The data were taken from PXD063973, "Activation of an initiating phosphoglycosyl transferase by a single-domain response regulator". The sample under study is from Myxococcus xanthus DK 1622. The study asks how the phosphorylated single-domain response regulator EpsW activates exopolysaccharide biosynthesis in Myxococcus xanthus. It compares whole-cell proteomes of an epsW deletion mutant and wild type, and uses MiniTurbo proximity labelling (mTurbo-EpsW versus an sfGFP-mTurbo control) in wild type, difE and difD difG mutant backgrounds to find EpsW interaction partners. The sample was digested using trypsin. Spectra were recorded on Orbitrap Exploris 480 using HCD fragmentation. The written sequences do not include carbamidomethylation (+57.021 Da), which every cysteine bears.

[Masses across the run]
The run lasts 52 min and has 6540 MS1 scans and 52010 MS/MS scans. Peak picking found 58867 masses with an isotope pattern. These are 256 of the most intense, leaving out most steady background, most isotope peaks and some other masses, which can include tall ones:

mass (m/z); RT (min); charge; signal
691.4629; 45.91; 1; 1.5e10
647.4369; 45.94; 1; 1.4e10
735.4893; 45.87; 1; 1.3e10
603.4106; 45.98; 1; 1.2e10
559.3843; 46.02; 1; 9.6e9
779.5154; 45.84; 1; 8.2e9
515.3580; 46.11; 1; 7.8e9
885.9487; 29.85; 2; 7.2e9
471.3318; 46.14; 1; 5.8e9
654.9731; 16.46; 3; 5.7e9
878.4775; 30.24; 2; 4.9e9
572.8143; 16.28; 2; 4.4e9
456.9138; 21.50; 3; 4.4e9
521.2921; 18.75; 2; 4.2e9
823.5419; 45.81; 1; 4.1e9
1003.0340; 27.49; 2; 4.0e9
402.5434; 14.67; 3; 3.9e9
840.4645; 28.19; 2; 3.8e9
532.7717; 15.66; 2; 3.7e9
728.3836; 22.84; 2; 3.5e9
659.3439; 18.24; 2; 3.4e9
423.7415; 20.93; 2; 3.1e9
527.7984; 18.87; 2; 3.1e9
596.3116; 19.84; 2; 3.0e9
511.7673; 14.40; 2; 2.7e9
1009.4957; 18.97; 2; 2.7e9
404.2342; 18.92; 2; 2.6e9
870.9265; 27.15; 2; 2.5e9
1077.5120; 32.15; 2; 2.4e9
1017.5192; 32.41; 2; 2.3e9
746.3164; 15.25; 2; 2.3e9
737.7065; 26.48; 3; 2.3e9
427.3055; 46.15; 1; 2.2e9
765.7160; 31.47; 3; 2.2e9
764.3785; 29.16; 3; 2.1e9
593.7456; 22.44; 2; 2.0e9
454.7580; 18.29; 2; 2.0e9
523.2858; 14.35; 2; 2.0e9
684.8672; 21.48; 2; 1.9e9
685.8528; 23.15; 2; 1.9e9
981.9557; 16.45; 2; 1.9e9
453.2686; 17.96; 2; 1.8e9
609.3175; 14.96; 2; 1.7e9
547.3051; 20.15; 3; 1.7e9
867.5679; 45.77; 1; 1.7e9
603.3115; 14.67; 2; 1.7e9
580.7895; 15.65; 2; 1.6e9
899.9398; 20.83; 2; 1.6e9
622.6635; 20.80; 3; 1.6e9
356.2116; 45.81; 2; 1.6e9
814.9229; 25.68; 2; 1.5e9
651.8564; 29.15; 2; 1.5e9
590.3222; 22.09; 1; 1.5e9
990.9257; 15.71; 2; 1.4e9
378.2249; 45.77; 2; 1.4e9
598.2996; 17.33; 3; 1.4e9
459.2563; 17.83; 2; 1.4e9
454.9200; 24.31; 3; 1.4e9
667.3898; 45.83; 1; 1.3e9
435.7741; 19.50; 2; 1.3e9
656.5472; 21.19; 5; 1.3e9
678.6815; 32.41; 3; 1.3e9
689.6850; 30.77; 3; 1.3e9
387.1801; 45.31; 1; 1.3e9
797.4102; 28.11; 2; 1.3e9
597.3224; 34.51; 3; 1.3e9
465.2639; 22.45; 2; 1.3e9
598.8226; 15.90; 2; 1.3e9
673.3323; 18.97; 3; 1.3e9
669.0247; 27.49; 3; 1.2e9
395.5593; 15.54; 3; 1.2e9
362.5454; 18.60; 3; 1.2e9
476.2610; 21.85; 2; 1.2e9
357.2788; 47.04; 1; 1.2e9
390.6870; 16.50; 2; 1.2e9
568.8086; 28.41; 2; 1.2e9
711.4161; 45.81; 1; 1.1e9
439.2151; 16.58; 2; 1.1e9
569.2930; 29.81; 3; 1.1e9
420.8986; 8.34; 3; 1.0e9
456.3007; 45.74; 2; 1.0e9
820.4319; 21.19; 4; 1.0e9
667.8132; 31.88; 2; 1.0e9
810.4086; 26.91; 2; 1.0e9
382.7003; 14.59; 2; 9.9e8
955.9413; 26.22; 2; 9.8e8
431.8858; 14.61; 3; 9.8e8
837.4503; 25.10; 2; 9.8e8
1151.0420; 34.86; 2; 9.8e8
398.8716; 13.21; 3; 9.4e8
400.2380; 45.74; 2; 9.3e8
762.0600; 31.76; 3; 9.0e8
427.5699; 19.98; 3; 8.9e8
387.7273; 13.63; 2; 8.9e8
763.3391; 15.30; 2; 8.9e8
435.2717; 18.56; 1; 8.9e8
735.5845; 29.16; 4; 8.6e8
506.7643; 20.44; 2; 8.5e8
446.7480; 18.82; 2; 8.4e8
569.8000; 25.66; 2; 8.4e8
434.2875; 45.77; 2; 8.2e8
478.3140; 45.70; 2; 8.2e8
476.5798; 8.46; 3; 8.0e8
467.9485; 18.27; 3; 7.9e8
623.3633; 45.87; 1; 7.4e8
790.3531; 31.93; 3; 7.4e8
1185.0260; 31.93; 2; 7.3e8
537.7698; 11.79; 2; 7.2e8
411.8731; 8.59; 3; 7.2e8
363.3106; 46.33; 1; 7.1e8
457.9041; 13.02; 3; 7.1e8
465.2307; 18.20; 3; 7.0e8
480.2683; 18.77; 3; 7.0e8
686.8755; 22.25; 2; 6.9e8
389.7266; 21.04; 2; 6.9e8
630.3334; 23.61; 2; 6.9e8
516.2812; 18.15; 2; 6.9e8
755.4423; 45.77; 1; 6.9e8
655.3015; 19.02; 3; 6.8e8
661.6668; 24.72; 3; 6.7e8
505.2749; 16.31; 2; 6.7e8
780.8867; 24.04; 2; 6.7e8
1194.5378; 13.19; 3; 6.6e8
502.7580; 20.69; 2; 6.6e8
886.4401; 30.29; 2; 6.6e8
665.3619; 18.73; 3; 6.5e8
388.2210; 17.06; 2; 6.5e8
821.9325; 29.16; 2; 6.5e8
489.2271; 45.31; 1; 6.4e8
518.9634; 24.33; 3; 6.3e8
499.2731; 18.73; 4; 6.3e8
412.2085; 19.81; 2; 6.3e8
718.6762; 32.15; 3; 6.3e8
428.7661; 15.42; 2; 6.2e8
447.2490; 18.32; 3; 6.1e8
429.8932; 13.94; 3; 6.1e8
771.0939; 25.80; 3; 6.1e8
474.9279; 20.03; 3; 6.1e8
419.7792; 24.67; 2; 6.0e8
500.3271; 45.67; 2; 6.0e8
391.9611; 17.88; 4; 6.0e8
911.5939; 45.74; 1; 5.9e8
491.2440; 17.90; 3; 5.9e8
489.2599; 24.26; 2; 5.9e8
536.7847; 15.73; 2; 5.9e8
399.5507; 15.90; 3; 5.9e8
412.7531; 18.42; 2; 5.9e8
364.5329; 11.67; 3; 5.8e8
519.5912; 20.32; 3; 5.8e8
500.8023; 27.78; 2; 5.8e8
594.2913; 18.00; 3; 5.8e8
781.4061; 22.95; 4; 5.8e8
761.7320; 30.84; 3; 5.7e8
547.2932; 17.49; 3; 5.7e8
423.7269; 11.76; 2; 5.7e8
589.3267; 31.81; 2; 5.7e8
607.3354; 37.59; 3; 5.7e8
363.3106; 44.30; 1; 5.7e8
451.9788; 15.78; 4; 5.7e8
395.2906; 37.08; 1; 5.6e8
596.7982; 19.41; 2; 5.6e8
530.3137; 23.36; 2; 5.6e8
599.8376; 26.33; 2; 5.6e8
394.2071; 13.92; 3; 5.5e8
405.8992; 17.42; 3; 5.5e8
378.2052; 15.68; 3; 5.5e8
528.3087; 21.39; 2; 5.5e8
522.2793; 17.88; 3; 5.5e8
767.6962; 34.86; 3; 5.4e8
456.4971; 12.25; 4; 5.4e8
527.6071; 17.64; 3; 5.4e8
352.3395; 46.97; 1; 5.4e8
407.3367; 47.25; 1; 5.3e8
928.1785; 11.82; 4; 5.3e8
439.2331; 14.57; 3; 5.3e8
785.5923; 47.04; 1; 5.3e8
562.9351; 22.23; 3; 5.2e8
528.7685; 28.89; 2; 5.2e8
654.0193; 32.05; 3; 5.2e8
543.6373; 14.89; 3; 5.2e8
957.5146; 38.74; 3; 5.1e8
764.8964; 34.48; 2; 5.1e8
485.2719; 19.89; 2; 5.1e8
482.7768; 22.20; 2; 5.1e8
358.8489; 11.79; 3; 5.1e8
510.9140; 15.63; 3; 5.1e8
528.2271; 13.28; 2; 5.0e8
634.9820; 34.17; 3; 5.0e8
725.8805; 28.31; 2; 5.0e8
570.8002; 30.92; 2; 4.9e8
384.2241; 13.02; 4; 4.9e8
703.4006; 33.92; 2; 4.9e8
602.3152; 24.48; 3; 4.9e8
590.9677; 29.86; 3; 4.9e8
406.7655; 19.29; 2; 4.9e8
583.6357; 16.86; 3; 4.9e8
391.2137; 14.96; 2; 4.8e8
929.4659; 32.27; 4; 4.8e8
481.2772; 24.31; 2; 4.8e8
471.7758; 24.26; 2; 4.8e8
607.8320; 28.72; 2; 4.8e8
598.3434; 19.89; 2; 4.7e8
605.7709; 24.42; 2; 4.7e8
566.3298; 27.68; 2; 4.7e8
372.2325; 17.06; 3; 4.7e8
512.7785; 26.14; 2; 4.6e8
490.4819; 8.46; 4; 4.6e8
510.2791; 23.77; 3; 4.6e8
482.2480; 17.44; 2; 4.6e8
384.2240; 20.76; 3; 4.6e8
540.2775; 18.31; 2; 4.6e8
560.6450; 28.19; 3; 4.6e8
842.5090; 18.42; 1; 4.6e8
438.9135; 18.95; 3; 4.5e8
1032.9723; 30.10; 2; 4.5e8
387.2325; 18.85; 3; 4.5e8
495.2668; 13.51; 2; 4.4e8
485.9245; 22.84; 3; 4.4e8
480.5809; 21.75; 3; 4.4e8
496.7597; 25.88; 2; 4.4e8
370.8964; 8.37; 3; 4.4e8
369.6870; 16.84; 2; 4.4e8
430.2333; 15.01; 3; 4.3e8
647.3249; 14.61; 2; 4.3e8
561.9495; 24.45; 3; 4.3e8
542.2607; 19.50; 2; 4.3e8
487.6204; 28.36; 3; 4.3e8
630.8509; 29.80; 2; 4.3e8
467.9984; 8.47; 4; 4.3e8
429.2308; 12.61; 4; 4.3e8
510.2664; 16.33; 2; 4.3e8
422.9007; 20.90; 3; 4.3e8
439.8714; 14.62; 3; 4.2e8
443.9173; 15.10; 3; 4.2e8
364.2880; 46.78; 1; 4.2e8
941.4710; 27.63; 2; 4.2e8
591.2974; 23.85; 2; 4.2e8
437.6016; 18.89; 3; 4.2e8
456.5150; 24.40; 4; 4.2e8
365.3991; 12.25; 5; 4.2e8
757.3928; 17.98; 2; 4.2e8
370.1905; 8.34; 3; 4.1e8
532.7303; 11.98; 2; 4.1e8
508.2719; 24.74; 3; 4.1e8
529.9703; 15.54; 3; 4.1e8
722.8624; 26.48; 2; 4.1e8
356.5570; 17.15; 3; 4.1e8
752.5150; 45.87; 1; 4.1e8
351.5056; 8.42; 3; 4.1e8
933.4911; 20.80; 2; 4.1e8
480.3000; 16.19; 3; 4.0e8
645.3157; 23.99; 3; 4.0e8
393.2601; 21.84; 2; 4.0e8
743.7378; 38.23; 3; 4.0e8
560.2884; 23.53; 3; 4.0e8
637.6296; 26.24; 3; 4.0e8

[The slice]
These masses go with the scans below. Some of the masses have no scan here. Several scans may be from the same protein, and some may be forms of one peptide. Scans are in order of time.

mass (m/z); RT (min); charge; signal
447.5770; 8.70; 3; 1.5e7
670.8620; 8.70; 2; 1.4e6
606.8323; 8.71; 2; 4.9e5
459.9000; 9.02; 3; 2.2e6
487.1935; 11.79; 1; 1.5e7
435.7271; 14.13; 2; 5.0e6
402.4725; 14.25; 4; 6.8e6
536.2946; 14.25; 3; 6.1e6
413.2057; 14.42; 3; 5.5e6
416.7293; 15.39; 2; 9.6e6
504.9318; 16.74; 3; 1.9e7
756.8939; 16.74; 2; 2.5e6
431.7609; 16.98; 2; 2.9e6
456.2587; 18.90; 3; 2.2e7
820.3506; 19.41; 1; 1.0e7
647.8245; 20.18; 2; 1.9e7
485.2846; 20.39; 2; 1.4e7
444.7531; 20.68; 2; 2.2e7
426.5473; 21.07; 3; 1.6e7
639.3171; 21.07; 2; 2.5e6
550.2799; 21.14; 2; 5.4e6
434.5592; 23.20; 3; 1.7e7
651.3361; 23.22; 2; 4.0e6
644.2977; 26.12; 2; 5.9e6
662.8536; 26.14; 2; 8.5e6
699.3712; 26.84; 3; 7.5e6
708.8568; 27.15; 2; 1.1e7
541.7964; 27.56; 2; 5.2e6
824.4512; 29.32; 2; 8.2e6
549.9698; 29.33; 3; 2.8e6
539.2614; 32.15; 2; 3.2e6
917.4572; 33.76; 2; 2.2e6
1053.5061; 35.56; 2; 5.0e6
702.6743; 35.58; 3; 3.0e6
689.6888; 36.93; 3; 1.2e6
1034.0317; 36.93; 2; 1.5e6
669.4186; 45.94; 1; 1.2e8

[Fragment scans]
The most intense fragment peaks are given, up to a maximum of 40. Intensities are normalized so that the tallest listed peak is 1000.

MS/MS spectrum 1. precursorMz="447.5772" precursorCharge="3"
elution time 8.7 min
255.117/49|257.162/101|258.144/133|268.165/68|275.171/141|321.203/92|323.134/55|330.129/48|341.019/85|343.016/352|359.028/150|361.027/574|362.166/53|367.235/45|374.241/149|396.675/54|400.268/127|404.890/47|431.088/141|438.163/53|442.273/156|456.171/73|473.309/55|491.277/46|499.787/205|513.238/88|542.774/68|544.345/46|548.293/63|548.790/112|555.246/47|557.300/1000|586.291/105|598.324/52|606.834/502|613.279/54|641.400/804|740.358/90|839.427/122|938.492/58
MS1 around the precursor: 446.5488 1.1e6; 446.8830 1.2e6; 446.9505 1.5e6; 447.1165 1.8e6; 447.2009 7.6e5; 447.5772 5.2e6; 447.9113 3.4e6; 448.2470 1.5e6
Interpretation: GAVDDNKPAVVQK
Match probability: 0.99
Lower-ranked matches: nothing close
Fragment annotation: {"y_2": 275.171, "y_3": 374.241, "y_4": 473.309, "y_5": 544.345, "y_6": 641.400, "y_6++": 321.203, "y_8++": 442.273, "y_9++": 499.787, "y_10++": 557.300, "y_11++": 606.834, "y_11+++": 404.890, "y_2-H2O": 257.162, "y_2-NH3": 258.144, "y_9-NH3++": 491.277, "y_10-H2O++": 548.293, "y_10-NH3++": 548.790, "y_11-NH3++": 598.324, "internal PAV": 268.165, "internal VDD": 330.129, "internal PAVV": 367.235}

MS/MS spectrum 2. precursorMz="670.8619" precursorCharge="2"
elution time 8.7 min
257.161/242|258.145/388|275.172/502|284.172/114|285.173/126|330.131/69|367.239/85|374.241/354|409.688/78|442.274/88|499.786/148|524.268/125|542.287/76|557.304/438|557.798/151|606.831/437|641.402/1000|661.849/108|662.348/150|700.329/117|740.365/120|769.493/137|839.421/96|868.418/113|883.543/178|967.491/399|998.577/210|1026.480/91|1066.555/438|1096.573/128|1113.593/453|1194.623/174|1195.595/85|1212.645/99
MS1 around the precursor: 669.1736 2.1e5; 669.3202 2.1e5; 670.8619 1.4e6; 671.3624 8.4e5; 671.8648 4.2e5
Same neutral mass as scan 1, in a different charge state and at about the same time. Shared peaks include scan 1's y_2, y_3, y_6, y_8++, y_9++, y_10++ and y_11++.
Interpretation: GAVDDNKPAVVQK
Match probability: 0.99
Lower-ranked matches: nothing close
Fragment annotation: {"y_2": 275.172, "y_3": 374.241, "y_6": 641.402, "y_7": 769.493, "y_8": 883.543, "y_8++": 442.274, "y_9": 998.577, "y_9++": 499.786, "y_10": 1113.593, "y_10++": 557.304, "y_11++": 606.831, "b_7": 700.329, "b_9": 868.418, "b_10": 967.491, "b_11": 1066.555, "b_12": 1194.623, "y_2-H2O": 257.161, "y_2-NH3": 258.145, "y_10-NH3": 1096.573, "precursor-NH3++": 662.348, "internal VDD": 330.131}

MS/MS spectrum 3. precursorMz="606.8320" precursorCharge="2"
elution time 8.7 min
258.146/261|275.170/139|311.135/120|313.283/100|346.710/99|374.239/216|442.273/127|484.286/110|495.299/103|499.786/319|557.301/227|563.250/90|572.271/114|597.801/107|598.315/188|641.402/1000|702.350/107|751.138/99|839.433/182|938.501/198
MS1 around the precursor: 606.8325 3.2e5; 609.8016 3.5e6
Compared with scan 2, the neutral mass is about 128.06 Da lighter. The two peak together, so the shorter may have broken off the longer in the ion source. Shared peaks include scan 2's y_2, y_3, y_6, y_8++, y_9++ and y_10++. Shifted by that mass: scan 2's b_7 to 572.271 (b_5 here), b_10 to 839.433 (b_8 here), b_11 to 938.501 (b_9 here).
Interpretation: VDDNKPAVVQK
Match probability: 0.99
Lower-ranked matches: nothing close
Fragment annotation: {"y_2": 275.170, "y_3": 374.239, "y_6": 641.402, "y_8++": 442.273, "y_9++": 499.786, "y_10++": 557.301, "b_5": 572.271, "b_8": 839.433, "b_9": 938.501, "y_2-NH3": 258.146, "precursor-NH3++": 598.315}

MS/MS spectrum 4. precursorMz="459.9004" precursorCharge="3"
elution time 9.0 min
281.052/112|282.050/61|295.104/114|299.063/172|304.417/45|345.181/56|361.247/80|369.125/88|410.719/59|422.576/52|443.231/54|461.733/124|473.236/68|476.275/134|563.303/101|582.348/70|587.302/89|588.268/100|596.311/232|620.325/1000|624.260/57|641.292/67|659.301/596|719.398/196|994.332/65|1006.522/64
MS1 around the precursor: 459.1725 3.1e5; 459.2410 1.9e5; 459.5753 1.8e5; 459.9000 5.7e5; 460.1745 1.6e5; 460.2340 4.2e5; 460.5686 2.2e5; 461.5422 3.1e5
Interpretation: GEGKSEAVGSDITK
Match probability: 0.99
Lower-ranked matches: nothing close
Fragment annotation: {"y_3": 361.247, "y_4": 476.275, "y_5": 563.303, "y_6": 620.325, "y_7": 719.398, "y_10": 1006.522, "y_12++": 596.311, "b_6": 588.268, "b_7": 659.301, "y_12-H2O++": 587.302, "b_7-H2O": 641.292, "internal KSE": 345.181}

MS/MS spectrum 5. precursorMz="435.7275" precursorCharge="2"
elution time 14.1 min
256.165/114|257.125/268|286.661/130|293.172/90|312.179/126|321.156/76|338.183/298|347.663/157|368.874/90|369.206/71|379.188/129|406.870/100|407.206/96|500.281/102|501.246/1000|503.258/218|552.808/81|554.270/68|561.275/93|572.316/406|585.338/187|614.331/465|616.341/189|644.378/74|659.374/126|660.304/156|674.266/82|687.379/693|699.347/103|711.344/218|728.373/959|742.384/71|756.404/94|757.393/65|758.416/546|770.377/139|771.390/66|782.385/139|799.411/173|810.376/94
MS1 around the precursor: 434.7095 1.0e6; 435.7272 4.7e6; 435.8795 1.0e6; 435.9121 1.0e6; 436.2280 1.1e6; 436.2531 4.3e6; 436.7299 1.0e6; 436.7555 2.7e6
Interpretation: AANIYYR
Match probability: 0.99
Lower-ranked matches: nothing close
Fragment annotation: {"y_2": 338.183, "y_3": 501.246, "y_4": 614.331, "y_5": 728.373, "y_6": 799.411, "b_3": 257.125, "y_2-NH3": 321.156, "y_5-NH3": 711.344, "y_6-NH3": 782.385}

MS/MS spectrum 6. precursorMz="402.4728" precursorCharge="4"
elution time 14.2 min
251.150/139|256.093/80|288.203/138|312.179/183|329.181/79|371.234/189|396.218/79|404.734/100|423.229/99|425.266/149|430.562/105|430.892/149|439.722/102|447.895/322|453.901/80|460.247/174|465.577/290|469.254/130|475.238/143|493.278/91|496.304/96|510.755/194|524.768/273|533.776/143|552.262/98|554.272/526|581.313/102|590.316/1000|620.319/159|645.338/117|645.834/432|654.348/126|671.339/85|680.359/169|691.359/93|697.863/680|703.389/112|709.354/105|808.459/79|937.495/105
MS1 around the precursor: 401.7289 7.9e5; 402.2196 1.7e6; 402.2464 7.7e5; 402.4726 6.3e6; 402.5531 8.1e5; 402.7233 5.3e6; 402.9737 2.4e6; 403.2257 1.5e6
Interpretation: LVSQLEEKKEFEK
Match probability: 0.99
Lower-ranked matches: nothing close
Fragment annotation: {"y_3": 423.229, "y_4": 552.262, "y_5": 680.359, "y_6": 808.459, "y_6++": 404.734, "y_7": 937.495, "y_7++": 469.254, "y_8++": 533.776, "y_9++": 590.316, "y_10++": 654.348, "y_11++": 697.863, "y_11+++": 465.577, "y_6-NH3++": 396.218, "y_7-H2O++": 460.247, "y_8-H2O++": 524.768, "y_9-H2O++": 581.313, "y_10-H2O++": 645.338, "y_10-NH3++": 645.834, "internal SQL": 329.181}

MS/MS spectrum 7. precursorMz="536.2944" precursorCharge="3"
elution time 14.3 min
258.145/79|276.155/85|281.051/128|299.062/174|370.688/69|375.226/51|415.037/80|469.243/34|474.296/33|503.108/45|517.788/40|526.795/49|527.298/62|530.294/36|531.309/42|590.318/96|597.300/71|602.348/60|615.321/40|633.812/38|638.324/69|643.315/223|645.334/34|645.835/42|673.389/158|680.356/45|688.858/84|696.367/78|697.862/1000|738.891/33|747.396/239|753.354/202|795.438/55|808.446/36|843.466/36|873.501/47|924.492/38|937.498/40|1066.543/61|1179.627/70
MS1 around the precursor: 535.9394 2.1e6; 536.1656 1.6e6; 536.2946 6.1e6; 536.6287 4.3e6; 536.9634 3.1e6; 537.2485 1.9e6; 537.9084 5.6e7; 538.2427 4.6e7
The same neutral mass as scan 6, at another charge and at about the same time. Shared peaks include scan 6's y_5, y_7, y_9++ and y_11++.
Interpretation: LVSQLEEKKEFEK
Match probability: 0.99
Lower-ranked matches: nothing close
Fragment annotation: {"y_2": 276.155, "y_5": 680.356, "y_7": 937.498, "y_8": 1066.543, "y_9": 1179.627, "y_9++": 590.318, "y_11++": 697.862, "y_12++": 747.396, "y_2-H2O": 258.145, "y_10-NH3++": 645.835, "y_11-H2O++": 688.858, "precursor-H2O+++": 530.294}

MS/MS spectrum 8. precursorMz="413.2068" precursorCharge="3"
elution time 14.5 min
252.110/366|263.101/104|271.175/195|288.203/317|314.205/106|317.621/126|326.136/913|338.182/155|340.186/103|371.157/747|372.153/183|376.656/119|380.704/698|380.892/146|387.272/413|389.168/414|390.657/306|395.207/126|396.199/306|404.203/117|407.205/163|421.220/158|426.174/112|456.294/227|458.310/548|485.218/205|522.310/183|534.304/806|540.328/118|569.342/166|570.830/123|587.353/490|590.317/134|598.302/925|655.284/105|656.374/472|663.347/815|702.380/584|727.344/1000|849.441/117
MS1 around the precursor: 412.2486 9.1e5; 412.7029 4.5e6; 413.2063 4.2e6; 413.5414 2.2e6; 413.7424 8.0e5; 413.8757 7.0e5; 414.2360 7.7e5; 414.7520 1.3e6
Interpretation: HNHFDEAVLR
Match probability: 0.99
Lower-ranked matches: nothing close
Fragment annotation: {"y_2": 288.203, "y_3": 387.272, "y_4": 458.310, "y_5": 587.353, "y_6": 702.380, "y_7": 849.441, "b_2": 252.110, "b_3": 389.168, "b_5++": 326.136, "b_6++": 390.657, "b_7++": 426.174, "y_2-NH3": 271.175, "y_5-H2O": 569.342, "b_3-H2O": 371.157, "b_5-NH3++": 317.621, "precursor-H2O+++": 407.205, "internal FD": 263.101}

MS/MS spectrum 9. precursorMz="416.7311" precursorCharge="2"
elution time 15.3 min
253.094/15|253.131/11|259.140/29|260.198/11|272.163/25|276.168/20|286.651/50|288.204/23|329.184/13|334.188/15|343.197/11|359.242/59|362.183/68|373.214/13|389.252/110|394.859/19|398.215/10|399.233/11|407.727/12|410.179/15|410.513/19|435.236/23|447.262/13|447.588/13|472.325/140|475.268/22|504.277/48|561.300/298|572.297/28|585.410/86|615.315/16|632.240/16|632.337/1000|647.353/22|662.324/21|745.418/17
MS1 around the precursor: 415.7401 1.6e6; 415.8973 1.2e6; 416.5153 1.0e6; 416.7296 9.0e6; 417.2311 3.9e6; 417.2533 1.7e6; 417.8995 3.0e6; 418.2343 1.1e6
Interpretation: SLAGDITR
Match probability: 0.99
Lower-ranked matches: nothing close
Fragment annotation: {"y_2": 276.168, "y_3": 389.252, "y_4": 504.277, "y_5": 561.300, "y_6": 632.337, "y_7": 745.418, "y_7++": 373.214, "b_3": 272.163, "b_4": 329.184, "y_2-NH3": 259.140, "y_6-NH3": 615.315, "precursor-H2O++": 407.727}

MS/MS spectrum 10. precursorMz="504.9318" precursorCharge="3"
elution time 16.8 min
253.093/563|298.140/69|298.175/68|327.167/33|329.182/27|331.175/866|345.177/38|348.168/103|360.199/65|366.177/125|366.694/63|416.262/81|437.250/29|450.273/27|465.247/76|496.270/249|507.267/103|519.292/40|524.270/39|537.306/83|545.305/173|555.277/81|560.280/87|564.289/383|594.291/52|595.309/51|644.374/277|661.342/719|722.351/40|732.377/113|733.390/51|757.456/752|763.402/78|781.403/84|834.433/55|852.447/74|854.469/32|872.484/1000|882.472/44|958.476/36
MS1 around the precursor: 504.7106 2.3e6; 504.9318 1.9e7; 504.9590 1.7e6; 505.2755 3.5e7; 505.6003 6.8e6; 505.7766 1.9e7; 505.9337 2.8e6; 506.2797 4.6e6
Interpretation: EKPLSPEAPGFQGR
Match probability: 0.90
Lower-ranked matches: nothing close
Fragment annotation: {"y_3": 360.199, "y_4": 507.267, "y_5": 564.289, "y_6": 661.342, "y_6++": 331.175, "y_7": 732.377, "y_7++": 366.694, "y_9": 958.476, "b_7": 781.403, "b_8": 852.447, "b_4-H2O": 450.273, "b_5-H2O": 537.306, "b_7-H2O": 763.402, "b_8-H2O": 834.433, "internal PEA": 298.140, "internal PLS": 298.175, "internal PLSPE": 524.270, "internal PLSPEA": 595.309}
Likely also present: HDLVEQLR [z=2] - b_2 253.093, b_3 366.177, y_3 416.262, b_4 465.247, y_4 545.305, b_5 594.291, y_5 644.374, b_6 722.351, y_6 757.456, y_7 872.484

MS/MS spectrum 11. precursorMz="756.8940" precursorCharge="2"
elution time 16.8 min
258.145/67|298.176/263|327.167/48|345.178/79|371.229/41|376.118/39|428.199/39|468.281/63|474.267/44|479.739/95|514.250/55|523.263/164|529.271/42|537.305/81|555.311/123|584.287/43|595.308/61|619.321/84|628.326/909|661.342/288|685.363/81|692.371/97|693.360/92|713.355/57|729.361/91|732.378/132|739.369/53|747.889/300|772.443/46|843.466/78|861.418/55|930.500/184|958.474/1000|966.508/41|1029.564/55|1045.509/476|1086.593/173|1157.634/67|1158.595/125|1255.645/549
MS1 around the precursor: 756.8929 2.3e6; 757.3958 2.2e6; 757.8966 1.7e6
Same neutral mass as scan 10, in a different charge state and at about the same time. Recurring here: scan 10's y_6, y_7 and y_9.
Interpretation: EKPLSPEAPGFQGR
Match probability: 0.99
Lower-ranked matches: nothing close
Fragment annotation: {"y_6": 661.342, "y_7": 732.378, "y_8": 861.418, "y_9": 958.474, "y_9++": 479.739, "y_10": 1045.509, "y_10++": 523.263, "y_11": 1158.595, "y_12": 1255.645, "y_12++": 628.326, "y_13++": 692.371, "b_2": 258.145, "b_4": 468.281, "b_5": 555.311, "y_10-H2O++": 514.250, "y_12-H2O++": 619.321, "b_5-H2O": 537.305, "precursor-H2O++": 747.889, "internal PLS": 298.176, "internal PLSPEA": 595.308}

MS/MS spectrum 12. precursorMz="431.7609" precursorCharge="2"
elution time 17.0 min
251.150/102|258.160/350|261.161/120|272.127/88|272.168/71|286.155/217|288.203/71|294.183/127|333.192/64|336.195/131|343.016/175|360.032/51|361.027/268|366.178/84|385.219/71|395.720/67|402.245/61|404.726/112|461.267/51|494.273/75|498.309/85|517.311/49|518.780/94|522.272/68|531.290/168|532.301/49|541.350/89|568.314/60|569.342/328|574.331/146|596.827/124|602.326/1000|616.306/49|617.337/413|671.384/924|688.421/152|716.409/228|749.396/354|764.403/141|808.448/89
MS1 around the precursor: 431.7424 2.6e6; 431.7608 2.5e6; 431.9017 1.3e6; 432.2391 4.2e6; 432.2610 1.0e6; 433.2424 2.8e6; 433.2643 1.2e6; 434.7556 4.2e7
Interpretation: RVEIAFK
Match probability: 0.30
Lower-ranked matches: something unlisted (confidence 0.70)
Fragment annotation: {"y_2": 294.183, "b_3": 385.219, "b_4": 498.309, "b_5": 569.342, "b_6": 716.409, "a_5": 541.350, "a_6": 688.421}
Likely also present: TGVDIHPGATIGR [z=3] - y_5 517.311, y_6 574.331, y_7 671.384, y_8 808.448

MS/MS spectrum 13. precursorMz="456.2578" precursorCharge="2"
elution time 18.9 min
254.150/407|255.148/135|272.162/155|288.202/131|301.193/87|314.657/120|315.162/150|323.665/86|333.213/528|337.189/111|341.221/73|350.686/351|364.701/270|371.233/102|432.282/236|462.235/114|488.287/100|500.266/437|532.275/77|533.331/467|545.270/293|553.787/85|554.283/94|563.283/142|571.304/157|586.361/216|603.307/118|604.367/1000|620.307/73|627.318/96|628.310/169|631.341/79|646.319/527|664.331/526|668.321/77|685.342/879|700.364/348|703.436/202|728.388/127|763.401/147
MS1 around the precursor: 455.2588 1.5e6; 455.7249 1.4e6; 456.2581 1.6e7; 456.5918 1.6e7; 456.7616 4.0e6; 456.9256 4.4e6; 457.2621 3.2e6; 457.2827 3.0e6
Interpretation: LINAPMPR
Match probability: 0.90
Lower-ranked matches: nothing close
Fragment annotation: {"y_4": 500.266, "y_5": 571.304, "y_6": 685.342, "b_3": 341.221, "y_2-NH3": 255.148, "y_5-NH3": 554.283, "y_6-NH3": 668.321}
Likely also present: KEGFTTVATVVSK [z=3] - y_3 333.213, y_4 432.282, b_4 462.235, y_5 533.331, b_5 563.283, y_6 604.367, b_6 664.331, y_7 703.436, b_7 763.401

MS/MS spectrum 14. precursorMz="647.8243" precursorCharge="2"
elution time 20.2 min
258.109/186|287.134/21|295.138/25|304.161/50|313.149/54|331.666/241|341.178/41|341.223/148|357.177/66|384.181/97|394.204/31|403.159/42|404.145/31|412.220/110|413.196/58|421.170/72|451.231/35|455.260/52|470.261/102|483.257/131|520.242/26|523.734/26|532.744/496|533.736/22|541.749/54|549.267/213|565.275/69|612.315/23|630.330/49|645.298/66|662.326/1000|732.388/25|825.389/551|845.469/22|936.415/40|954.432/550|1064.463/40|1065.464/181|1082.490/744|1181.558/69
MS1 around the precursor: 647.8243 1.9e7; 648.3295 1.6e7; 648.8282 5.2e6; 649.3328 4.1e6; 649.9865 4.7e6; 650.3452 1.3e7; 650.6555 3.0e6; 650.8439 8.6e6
Interpretation: IVQEYPNFER
Match probability: 0.99
Lower-ranked matches: nothing close
Fragment annotation: {"y_2": 304.161, "y_3": 451.231, "y_4": 565.275, "y_5": 662.326, "y_5++": 331.666, "y_6": 825.389, "y_6++": 413.196, "y_7": 954.432, "y_8": 1082.490, "y_8++": 541.749, "y_9": 1181.558, "b_4": 470.261, "y_2-NH3": 287.134, "y_5-NH3": 645.298, "y_7-H2O": 936.415, "y_8-NH3": 1065.464, "y_8-H2O++": 532.744, "internal QE": 258.109, "internal VQE": 357.177, "internal QEY-H2O": 403.159, "internal QEY": 421.170, "internal VQEY": 520.242}

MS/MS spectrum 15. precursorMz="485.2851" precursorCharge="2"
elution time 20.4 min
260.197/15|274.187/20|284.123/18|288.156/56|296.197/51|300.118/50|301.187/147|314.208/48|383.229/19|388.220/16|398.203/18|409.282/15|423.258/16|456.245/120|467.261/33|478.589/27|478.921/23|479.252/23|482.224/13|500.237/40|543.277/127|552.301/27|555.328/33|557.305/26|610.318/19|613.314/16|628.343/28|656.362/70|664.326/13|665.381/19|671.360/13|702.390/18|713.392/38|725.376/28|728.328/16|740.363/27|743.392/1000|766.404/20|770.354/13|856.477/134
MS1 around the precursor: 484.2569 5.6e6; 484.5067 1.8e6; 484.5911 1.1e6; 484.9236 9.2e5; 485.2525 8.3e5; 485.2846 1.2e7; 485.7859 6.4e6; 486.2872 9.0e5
Interpretation: IISLSPDPK
Match probability: 0.99
Lower-ranked matches: nothing close
Fragment annotation: {"y_4": 456.245, "y_5": 543.277, "y_6": 656.362, "y_7": 743.392, "y_8": 856.477, "b_3": 314.208, "y_7-H2O": 725.376, "b_3-H2O": 296.197, "b_4-H2O": 409.282, "internal SLS": 288.156, "internal SPD": 300.118}

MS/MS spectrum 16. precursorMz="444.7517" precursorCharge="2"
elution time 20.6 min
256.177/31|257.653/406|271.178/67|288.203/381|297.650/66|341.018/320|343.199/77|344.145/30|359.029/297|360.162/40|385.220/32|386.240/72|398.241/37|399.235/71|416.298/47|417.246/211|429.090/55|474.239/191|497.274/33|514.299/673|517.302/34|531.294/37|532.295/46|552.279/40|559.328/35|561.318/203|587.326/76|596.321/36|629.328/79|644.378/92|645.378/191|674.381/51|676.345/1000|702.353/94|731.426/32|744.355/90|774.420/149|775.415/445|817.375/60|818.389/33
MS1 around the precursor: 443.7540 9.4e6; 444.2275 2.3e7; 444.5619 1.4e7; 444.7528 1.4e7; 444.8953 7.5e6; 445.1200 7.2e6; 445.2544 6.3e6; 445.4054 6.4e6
Interpretation: IVDCILR
Match probability: 0.98
Lower-ranked matches: nothing close
Fragment annotation: {"y_2": 288.203, "y_4": 561.318, "y_5": 676.345, "y_6": 775.415, "y_2-NH3": 271.178}

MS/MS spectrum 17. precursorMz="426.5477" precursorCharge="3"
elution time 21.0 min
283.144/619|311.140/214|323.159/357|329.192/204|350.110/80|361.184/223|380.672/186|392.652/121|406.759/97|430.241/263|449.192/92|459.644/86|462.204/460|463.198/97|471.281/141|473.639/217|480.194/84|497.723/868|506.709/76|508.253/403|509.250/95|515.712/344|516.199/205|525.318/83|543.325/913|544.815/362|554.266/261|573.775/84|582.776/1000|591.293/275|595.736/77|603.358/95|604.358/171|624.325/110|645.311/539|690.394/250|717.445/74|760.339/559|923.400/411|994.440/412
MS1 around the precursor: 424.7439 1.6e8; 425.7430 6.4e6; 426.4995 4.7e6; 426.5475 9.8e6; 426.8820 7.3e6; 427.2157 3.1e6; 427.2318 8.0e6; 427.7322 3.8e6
Interpretation: IGLAYDHFADR
Match probability: 0.99
Lower-ranked matches: nothing close
Fragment annotation: {"y_3": 361.184, "y_4": 508.253, "y_5": 645.311, "y_5++": 323.159, "y_6": 760.339, "y_6++": 380.672, "y_7": 923.400, "y_7++": 462.204, "y_8": 994.440, "y_8++": 497.723, "y_9++": 554.266, "y_10++": 582.776, "y_10-H2O++": 573.775}
Likely also present: YFLTPGR [z=2] - b_2 311.140, y_3 329.192, y_4 430.241, y_5 543.325, y_6 690.394

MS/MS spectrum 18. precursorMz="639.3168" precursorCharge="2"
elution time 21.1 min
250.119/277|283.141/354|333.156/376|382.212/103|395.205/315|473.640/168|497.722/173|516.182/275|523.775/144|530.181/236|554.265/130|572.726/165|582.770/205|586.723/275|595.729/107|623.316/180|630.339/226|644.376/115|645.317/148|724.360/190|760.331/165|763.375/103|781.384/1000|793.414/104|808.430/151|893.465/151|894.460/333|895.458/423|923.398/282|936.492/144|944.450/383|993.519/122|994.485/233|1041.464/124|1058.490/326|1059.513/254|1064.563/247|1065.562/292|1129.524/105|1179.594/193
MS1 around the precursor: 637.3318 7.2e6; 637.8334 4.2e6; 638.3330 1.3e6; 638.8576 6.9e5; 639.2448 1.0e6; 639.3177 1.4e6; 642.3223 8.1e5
Same neutral mass as scan 17, at another charge and at about the same time. Shared peaks include scan 17's y_5, y_6, y_7, y_8++, y_9++ and y_10++.
Interpretation: IGLAYDHFADR
Match probability: 0.90
Lower-ranked matches: nothing close
Fragment annotation: {"y_5": 645.317, "y_6": 760.331, "y_7": 923.398, "y_8++": 497.722, "y_9++": 554.265, "y_10++": 582.770}

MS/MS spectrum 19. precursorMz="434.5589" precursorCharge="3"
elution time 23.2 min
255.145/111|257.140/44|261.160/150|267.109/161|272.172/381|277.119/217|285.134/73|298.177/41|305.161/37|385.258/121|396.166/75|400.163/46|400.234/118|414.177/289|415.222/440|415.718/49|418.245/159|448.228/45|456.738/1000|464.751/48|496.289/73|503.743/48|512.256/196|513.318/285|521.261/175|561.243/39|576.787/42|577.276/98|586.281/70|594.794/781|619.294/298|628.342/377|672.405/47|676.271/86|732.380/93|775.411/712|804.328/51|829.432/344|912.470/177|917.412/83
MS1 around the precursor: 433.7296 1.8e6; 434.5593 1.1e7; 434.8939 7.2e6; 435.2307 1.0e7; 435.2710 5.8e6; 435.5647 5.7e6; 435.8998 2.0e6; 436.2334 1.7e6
Interpretation: IFEHFDQLPR
Match probability: 0.99
Lower-ranked matches: nothing close
Fragment annotation: {"y_2": 272.172, "y_3": 385.258, "y_4": 513.318, "y_5": 628.342, "y_6": 775.411, "y_7": 912.470, "y_7++": 456.738, "y_8++": 521.261, "y_9++": 594.794, "b_2": 261.160, "b_7": 917.412, "y_2-NH3": 255.145, "y_4-NH3": 496.289, "y_7-NH3++": 448.228, "y_8-H2O++": 512.256, "y_9-NH3++": 586.281, "internal HF-CO": 257.140, "internal EH": 267.109, "internal FE": 277.119, "internal HF": 285.134, "internal FEH-H2O": 396.166, "internal HFD": 400.163, "internal FEH": 414.177, "internal FEHF": 561.243}

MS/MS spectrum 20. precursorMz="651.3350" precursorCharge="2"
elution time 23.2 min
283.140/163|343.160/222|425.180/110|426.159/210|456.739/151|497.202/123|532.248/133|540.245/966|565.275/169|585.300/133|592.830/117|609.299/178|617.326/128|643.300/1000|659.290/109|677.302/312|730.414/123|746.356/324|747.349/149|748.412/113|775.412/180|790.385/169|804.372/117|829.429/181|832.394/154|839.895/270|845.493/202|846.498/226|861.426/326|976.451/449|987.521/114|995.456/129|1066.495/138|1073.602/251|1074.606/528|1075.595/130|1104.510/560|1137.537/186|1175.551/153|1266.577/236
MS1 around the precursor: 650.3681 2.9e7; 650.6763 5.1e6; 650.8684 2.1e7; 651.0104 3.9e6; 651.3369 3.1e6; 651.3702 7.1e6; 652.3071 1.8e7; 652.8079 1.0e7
Interpretation: IFEHFDQLPR
Match probability: 0.60
Lower-ranked matches: something unlisted (confidence 0.40)
Fragment annotation: {"y_6": 775.412, "y_7++": 456.739}

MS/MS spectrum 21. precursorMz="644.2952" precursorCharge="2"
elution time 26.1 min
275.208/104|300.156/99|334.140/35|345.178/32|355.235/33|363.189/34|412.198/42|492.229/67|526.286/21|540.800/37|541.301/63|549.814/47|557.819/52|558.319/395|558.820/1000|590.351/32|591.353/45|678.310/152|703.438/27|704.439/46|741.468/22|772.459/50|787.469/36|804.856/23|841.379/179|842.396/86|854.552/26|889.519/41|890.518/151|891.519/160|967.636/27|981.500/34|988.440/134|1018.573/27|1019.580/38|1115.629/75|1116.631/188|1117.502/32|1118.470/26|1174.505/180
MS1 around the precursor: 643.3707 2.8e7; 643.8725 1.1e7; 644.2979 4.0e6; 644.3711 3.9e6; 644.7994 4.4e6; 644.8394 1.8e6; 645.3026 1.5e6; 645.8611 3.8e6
Interpretation: LGEFYWEESK
Match probability: 0.99
Lower-ranked matches: nothing close
Fragment annotation: {"y_3": 363.189, "y_4": 492.229, "y_5": 678.310, "y_6": 841.379, "y_7": 988.440, "y_8": 1117.502, "y_9": 1174.505, "b_3": 300.156, "y_3-H2O": 345.178, "internal GEF": 334.140}

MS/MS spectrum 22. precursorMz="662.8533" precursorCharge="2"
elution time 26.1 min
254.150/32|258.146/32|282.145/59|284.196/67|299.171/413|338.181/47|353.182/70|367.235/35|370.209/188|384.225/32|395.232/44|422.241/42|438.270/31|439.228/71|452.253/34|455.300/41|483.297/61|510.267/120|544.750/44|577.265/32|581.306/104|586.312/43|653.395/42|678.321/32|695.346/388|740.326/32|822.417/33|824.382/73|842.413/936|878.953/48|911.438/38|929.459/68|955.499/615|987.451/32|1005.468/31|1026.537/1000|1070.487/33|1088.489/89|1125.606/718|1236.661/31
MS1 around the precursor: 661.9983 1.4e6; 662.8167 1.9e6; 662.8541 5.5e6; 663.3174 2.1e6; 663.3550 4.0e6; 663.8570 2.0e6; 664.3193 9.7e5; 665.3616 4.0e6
Interpretation: AQVALFNAATYR
Match probability: 0.99
Lower-ranked matches: nothing close
Fragment annotation: {"y_2": 338.181, "y_3": 439.228, "y_4": 510.267, "y_5": 581.306, "y_6": 695.346, "y_7": 842.413, "y_8": 955.499, "y_9": 1026.537, "y_10": 1125.606, "b_3": 299.171, "b_4": 370.209, "b_5": 483.297, "y_6-NH3": 678.321, "b_3-NH3": 282.145, "b_4-NH3": 353.182, "a_5": 455.300, "internal VAL": 284.196}

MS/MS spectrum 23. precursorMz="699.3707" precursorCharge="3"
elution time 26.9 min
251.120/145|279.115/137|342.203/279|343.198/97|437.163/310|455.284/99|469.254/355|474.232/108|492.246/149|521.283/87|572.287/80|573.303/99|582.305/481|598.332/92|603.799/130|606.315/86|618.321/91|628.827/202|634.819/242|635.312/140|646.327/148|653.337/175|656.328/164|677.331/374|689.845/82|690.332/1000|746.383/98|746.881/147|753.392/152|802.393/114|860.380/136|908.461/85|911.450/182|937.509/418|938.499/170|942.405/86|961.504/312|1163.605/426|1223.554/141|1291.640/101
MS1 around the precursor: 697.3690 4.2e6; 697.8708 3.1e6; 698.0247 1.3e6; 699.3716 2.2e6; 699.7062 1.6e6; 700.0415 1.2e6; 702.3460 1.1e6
Interpretation: YVQTVTLGAPEPAICALHR
Match probability: 0.90
Lower-ranked matches: nothing close
Fragment annotation: {"y_5": 656.328, "y_8": 937.509, "y_8++": 469.254, "y_10": 1163.605, "y_10++": 582.305, "y_12": 1291.640, "y_12++": 646.327, "y_14++": 753.392, "b_4": 492.246, "b_18++": 961.504, "b_4-H2O": 474.232, "b_5-H2O": 573.303, "internal TLGA": 343.198}

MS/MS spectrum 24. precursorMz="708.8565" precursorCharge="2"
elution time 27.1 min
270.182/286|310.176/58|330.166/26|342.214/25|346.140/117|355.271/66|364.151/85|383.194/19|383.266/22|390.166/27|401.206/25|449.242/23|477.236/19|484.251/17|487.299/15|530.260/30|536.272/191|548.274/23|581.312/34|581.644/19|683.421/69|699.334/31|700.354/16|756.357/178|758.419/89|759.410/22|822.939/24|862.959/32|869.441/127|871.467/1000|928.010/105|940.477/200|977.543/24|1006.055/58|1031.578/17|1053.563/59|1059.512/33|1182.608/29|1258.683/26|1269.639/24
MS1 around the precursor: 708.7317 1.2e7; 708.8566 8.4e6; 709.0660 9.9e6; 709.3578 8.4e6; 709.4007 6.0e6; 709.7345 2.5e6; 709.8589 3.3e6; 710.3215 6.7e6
Interpretation: FSEIALGYPEYK
Match probability: 0.99
Lower-ranked matches: nothing close
Fragment annotation: {"y_2": 310.176, "y_4": 536.272, "y_5": 699.334, "y_6": 756.357, "y_7": 869.441, "y_8": 940.477, "y_9": 1053.563, "y_10": 1182.608, "y_11": 1269.639, "b_3": 364.151, "b_4": 477.236, "b_5": 548.274, "b_3-H2O": 346.140, "b_5-H2O": 530.260, "a_4": 449.242, "internal SEI": 330.166, "internal YPE": 390.166, "internal SEIA": 401.206}

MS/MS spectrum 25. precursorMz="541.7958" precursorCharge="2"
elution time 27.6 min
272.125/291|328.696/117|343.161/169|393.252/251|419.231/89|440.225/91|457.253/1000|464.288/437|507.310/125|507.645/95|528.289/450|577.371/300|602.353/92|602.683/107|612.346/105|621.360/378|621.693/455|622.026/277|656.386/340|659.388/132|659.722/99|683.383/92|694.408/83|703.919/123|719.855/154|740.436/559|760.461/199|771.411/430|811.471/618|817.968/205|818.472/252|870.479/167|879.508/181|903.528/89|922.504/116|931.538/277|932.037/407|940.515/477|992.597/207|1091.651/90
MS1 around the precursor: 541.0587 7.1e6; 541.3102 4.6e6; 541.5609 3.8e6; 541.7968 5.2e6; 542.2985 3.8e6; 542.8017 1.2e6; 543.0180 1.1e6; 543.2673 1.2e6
Interpretation: AAEAYLAFVK
Match probability: 0.99
Lower-ranked matches: nothing close
Fragment annotation: {"y_3": 393.252, "y_4": 464.288, "y_5": 577.371, "y_6": 740.436, "y_7": 811.471, "y_8": 940.515, "b_3": 272.125, "b_4": 343.161, "y_8-H2O": 922.504, "internal AYLA": 419.231}
Likely also present: ADLGGIDLRPGLLVDKAPGQR [z=4] - y_4 457.253, y_5 528.289, y_6 656.386, y_7 771.411, y_8 870.479

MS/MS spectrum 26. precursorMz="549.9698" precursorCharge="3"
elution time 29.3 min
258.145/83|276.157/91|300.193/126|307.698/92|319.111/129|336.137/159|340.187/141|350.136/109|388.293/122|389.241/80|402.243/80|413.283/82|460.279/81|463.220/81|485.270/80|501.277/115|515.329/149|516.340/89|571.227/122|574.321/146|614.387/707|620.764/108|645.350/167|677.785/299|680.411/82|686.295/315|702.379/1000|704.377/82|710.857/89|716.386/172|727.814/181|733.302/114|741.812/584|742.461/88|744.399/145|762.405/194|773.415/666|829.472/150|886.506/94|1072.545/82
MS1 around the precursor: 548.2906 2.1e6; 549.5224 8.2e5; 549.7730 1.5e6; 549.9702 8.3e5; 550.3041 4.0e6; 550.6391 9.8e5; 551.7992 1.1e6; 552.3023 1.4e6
Interpretation: TVVLYGELAGANALEK
Match probability: 0.99
Lower-ranked matches: nothing close
Fragment annotation: {"y_2": 276.157, "y_3": 389.241, "y_4": 460.279, "y_5": 574.321, "y_6": 645.350, "y_7": 702.379, "y_8": 773.415, "y_9": 886.506, "b_3": 300.193, "b_4": 413.283, "b_7": 762.405, "y_2-H2O": 258.145, "b_7-H2O": 744.399, "internal YGE": 350.136, "internal LYGE": 463.220}

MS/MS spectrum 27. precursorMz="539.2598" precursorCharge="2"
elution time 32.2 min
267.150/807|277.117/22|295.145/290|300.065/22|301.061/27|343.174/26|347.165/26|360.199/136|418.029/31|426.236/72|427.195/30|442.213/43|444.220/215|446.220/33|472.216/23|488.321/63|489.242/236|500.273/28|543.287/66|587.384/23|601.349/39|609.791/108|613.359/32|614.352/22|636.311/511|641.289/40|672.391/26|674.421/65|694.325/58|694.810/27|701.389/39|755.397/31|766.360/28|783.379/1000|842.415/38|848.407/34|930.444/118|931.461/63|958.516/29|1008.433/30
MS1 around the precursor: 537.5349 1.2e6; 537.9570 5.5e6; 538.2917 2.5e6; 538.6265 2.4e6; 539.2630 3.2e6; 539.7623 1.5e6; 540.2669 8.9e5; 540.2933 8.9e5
Interpretation: FFFFEANR
Match probability: 0.99
Lower-ranked matches: nothing close
Fragment annotation: {"y_3": 360.199, "y_4": 489.242, "y_5": 636.311, "y_6": 783.379, "y_7": 930.444, "b_2": 295.145, "b_3": 442.213, "y_3-NH3": 343.174, "y_4-NH3": 472.216, "y_6-NH3": 766.360, "a_2": 267.150, "internal FE": 277.117}

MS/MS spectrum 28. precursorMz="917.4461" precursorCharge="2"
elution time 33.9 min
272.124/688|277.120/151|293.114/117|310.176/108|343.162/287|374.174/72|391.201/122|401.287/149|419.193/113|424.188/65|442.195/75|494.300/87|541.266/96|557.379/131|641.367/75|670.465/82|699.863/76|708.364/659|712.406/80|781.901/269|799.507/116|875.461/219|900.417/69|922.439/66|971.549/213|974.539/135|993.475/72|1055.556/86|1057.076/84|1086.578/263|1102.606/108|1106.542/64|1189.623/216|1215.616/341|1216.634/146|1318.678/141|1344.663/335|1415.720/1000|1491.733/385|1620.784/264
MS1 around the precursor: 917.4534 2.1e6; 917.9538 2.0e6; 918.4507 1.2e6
Interpretation: AAEFPESQVYAFALYK
Match probability: 0.90
Lower-ranked matches: nothing close
Fragment annotation: {"y_2": 310.176, "y_4": 494.300, "y_5": 641.367, "y_6": 712.406, "y_7": 875.461, "y_8": 974.539, "y_9": 1102.606, "y_10": 1189.623, "y_11": 1318.678, "y_12": 1415.720, "y_12++": 708.364, "y_13++": 781.901, "b_3": 272.124, "b_4": 419.193, "y_12-NH3++": 699.863, "a_4": 391.201, "internal EF": 277.120, "internal EFP": 374.174, "internal PESQ": 442.195, "internal PESQV": 541.266}

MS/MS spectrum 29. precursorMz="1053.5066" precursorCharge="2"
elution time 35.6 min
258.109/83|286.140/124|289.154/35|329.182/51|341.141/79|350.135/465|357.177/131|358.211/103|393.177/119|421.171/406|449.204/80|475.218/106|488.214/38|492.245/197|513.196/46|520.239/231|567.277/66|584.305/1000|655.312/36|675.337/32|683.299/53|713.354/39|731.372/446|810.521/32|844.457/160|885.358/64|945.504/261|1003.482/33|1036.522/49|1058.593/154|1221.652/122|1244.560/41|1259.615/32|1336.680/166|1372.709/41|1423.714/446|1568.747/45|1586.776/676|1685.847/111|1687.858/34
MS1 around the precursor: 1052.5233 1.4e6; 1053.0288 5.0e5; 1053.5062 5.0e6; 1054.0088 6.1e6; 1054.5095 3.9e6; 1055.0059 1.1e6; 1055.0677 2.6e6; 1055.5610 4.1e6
Interpretation: YADAVYSDYLTLFPENPK
Match probability: 0.99
Lower-ranked matches: nothing close
Fragment annotation: {"y_3": 358.211, "y_5": 584.305, "y_6": 731.372, "y_7": 844.457, "y_8": 945.504, "y_9": 1058.593, "y_10": 1221.652, "y_11": 1336.680, "y_12": 1423.714, "y_13": 1586.776, "y_14": 1685.847, "b_3": 350.135, "b_4": 421.171, "b_5": 520.239, "b_6": 683.299, "b_8": 885.358, "y_5-NH3": 567.277, "y_6-H2O": 713.354, "b_11-H2O": 1244.560, "a_4": 393.177, "a_5": 492.245, "a_6": 655.312, "internal ADA": 258.109, "internal DAV": 286.140, "internal ADAV": 357.177, "internal DAVY": 449.204, "internal FPEN": 488.214}

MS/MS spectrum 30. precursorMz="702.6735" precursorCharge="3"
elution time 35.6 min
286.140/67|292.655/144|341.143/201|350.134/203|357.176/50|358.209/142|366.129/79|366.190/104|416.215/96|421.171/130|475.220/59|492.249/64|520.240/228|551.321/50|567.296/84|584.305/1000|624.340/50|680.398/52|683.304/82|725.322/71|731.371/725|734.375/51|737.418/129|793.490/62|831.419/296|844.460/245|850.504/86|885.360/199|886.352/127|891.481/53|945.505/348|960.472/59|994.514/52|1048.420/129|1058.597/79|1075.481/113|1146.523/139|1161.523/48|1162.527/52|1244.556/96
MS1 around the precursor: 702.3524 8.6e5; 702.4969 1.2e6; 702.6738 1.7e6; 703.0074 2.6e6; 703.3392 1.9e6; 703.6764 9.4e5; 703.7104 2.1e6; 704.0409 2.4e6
The same neutral mass as scan 29, in a different charge state and at about the same time. The peaks in common include that scan's b_6, b_8, y_3, y_5, y_6, y_7, y_8 and y_9.
Interpretation: YADAVYSDYLTLFPENPK
Match probability: 0.99
Lower-ranked matches: nothing close
Fragment annotation: {"y_3": 358.209, "y_5": 584.305, "y_5++": 292.655, "y_6": 731.371, "y_6++": 366.190, "y_7": 844.460, "y_8": 945.505, "y_9": 1058.597, "b_3": 350.134, "b_4": 421.171, "b_5": 520.240, "b_6": 683.304, "b_8": 885.360, "b_9": 1048.420, "b_10": 1161.523, "b_11-H2O": 1244.556, "a_5": 492.249, "internal DAV": 286.140, "internal PEN": 341.143, "internal ADAV": 357.176, "internal YSD": 366.129, "b_10 iso1": 1162.527}

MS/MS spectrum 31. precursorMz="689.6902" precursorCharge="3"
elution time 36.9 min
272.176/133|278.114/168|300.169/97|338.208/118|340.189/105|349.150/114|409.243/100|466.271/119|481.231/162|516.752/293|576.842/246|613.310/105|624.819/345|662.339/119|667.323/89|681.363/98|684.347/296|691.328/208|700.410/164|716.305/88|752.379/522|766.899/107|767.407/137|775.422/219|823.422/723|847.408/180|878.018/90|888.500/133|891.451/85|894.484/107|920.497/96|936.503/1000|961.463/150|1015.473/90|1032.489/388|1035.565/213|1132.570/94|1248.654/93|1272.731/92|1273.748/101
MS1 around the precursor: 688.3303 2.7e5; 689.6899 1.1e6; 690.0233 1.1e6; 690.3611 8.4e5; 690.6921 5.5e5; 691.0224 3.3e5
Interpretation: WLQNAAYNAVLAYDEVVK
Match probability: 0.99
Lower-ranked matches: nothing close
Fragment annotation: {"y_6": 752.379, "y_7": 823.422, "y_8": 936.503, "y_9": 1035.565, "b_2": 300.169, "b_5": 613.310, "b_6": 684.347, "b_7": 847.408, "b_8": 961.463, "b_9": 1032.489, "b_6-NH3": 667.323, "b_9-NH3": 1015.473, "a_2": 272.176, "internal YN": 278.114, "internal AYN": 349.150}

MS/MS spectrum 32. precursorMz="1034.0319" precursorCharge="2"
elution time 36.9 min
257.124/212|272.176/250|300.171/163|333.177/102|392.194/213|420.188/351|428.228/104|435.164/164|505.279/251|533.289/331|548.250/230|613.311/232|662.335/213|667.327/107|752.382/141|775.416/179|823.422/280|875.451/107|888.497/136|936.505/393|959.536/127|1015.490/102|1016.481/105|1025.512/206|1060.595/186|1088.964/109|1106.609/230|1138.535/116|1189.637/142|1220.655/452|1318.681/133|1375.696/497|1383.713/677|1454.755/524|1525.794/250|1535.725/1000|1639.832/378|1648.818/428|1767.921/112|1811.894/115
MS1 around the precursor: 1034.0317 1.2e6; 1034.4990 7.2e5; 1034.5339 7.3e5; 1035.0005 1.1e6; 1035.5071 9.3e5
Same neutral mass as scan 31, at another charge and at about the same time. Recurring here: that scan's b_2, b_5, y_6, y_7 and y_8.
Interpretation: WLQNAAYNAVLAYDEVVK
Match probability: 0.99
Lower-ranked matches: nothing close
Fragment annotation: {"y_6": 752.382, "y_7": 823.422, "y_8": 936.505, "y_10": 1106.609, "y_11": 1220.655, "y_12": 1383.713, "y_13": 1454.755, "y_14": 1525.794, "y_15": 1639.832, "b_2": 300.171, "b_3": 428.228, "b_5": 613.311, "y_16-H2O++": 875.451, "b_6-NH3": 667.327, "a_2": 272.176, "precursor-NH3++": 1025.512}
Likely also present: GAGAYICGEETALLESLEGK [z=2] - b_4 257.124, y_3 333.177, b_5 420.188, y_6 662.335, y_7 775.416, y_9 959.536, y_10 1060.595, y_11 1189.637, y_12 1318.681, y_13 1375.696, y_14 1535.725, y_15 1648.818

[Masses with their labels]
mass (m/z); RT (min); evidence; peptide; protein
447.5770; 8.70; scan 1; GAVDDNKPAVVQK; Tetratricopeptide repeat protein (Q1D2U5)
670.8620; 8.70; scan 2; GAVDDNKPAVVQK; Tetratricopeptide repeat protein (Q1D2U5)
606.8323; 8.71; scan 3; VDDNKPAVVQK; Tetratricopeptide repeat protein (Q1D2U5)
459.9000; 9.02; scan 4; GEGKSEAVGSDITK; Tetratricopeptide repeat protein (Q1D2U5)
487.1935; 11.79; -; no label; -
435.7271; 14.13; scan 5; AANIYYR; Tetratricopeptide repeat protein (Q1D2U5)
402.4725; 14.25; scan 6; LVSQLEEKKEFEK; Tetratricopeptide repeat protein (Q1D2U5)
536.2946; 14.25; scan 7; LVSQLEEKKEFEK; Tetratricopeptide repeat protein (Q1D2U5)
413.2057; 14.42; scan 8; HNHFDEAVLR; Tetratricopeptide repeat protein (Q1D2U5)
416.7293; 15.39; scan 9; SLAGDITR; Tetratricopeptide repeat protein (Q1D2U5)
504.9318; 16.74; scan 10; EKPLSPEAPGFQGR; Tetratricopeptide repeat protein (Q1D2U5)
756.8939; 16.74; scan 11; EKPLSPEAPGFQGR; Tetratricopeptide repeat protein (Q1D2U5)
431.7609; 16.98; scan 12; RVEIAFK (only a guess); Tetratricopeptide repeat protein (Q1D2U5), if the peptide is right
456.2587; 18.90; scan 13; LINAPMPR; Tetratricopeptide repeat protein (Q1D2U5)
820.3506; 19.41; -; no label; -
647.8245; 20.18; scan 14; IVQEYPNFER; Tetratricopeptide repeat protein (Q1D2U5)
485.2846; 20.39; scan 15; IISLSPDPK; Tetratricopeptide repeat protein (Q1D2U5)
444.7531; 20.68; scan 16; IVDCILR; Tetratricopeptide repeat protein (Q1D2U5)
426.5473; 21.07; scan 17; IGLAYDHFADR; Tetratricopeptide repeat protein (Q1D2U5)
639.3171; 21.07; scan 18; IGLAYDHFADR; Tetratricopeptide repeat protein (Q1D2U5)
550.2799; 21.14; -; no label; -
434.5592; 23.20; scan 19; IFEHFDQLPR; Tetratricopeptide repeat protein (Q1D2U5)
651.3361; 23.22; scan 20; IFEHFDQLPR (uncertain); Tetratricopeptide repeat protein (Q1D2U5), if the peptide is right
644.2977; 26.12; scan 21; LGEFYWEESK; Tetratricopeptide repeat protein (Q1D2U5)
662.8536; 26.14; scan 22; AQVALFNAATYR; Tetratricopeptide repeat protein (Q1D2U5)
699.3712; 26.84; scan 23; YVQTVTLGAPEPAICALHR; Tetratricopeptide repeat protein (Q1D2U5)
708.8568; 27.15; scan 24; FSEIALGYPEYK; Tetratricopeptide repeat protein (Q1D2U5)
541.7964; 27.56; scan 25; AAEAYLAFVK; Tetratricopeptide repeat protein (Q1D2U5)
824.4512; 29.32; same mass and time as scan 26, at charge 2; TVVLYGELAGANALEK; Tetratricopeptide repeat protein (Q1D2U5)
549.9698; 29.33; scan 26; TVVLYGELAGANALEK; Tetratricopeptide repeat protein (Q1D2U5)
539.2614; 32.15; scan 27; FFFFEANR; Tetratricopeptide repeat protein (Q1D2U5)
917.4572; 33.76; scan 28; AAEFPESQVYAFALYK; Tetratricopeptide repeat protein (Q1D2U5)
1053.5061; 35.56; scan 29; YADAVYSDYLTLFPENPK; Tetratricopeptide repeat protein (Q1D2U5)
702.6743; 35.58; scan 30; YADAVYSDYLTLFPENPK; Tetratricopeptide repeat protein (Q1D2U5)
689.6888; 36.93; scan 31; WLQNAAYNAVLAYDEVVK; Tetratricopeptide repeat protein (Q1D2U5)
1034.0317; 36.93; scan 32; WLQNAAYNAVLAYDEVVK; Tetratricopeptide repeat protein (Q1D2U5)
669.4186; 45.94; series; probably an ethoxylated polymer, in a series 44.026 Da apart in neutral mass; -

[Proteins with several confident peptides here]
- Scans 1, 2, 3, 4, 5, 6, 7, 8, 9, 10, 11, 13, 14, 15, 16, 17, 18, 19, 21, 22, 23, 24, 25, 26, 27, 28, 29, 30, 31 and 32: 24 peptides of Tetratricopeptide repeat protein (MXAN_4870, Q1D2U5). These scans cover residues 67-74, 112-120, 129-146, 191-200, 270-285, 305-320, 396-416, 485-502, 556-573, 579-592, 627-655, 716-738, 835-847, 853-864, 955-964 and 1027-1064 of its 1218 residues. Scans 12 and 20 may belong here too.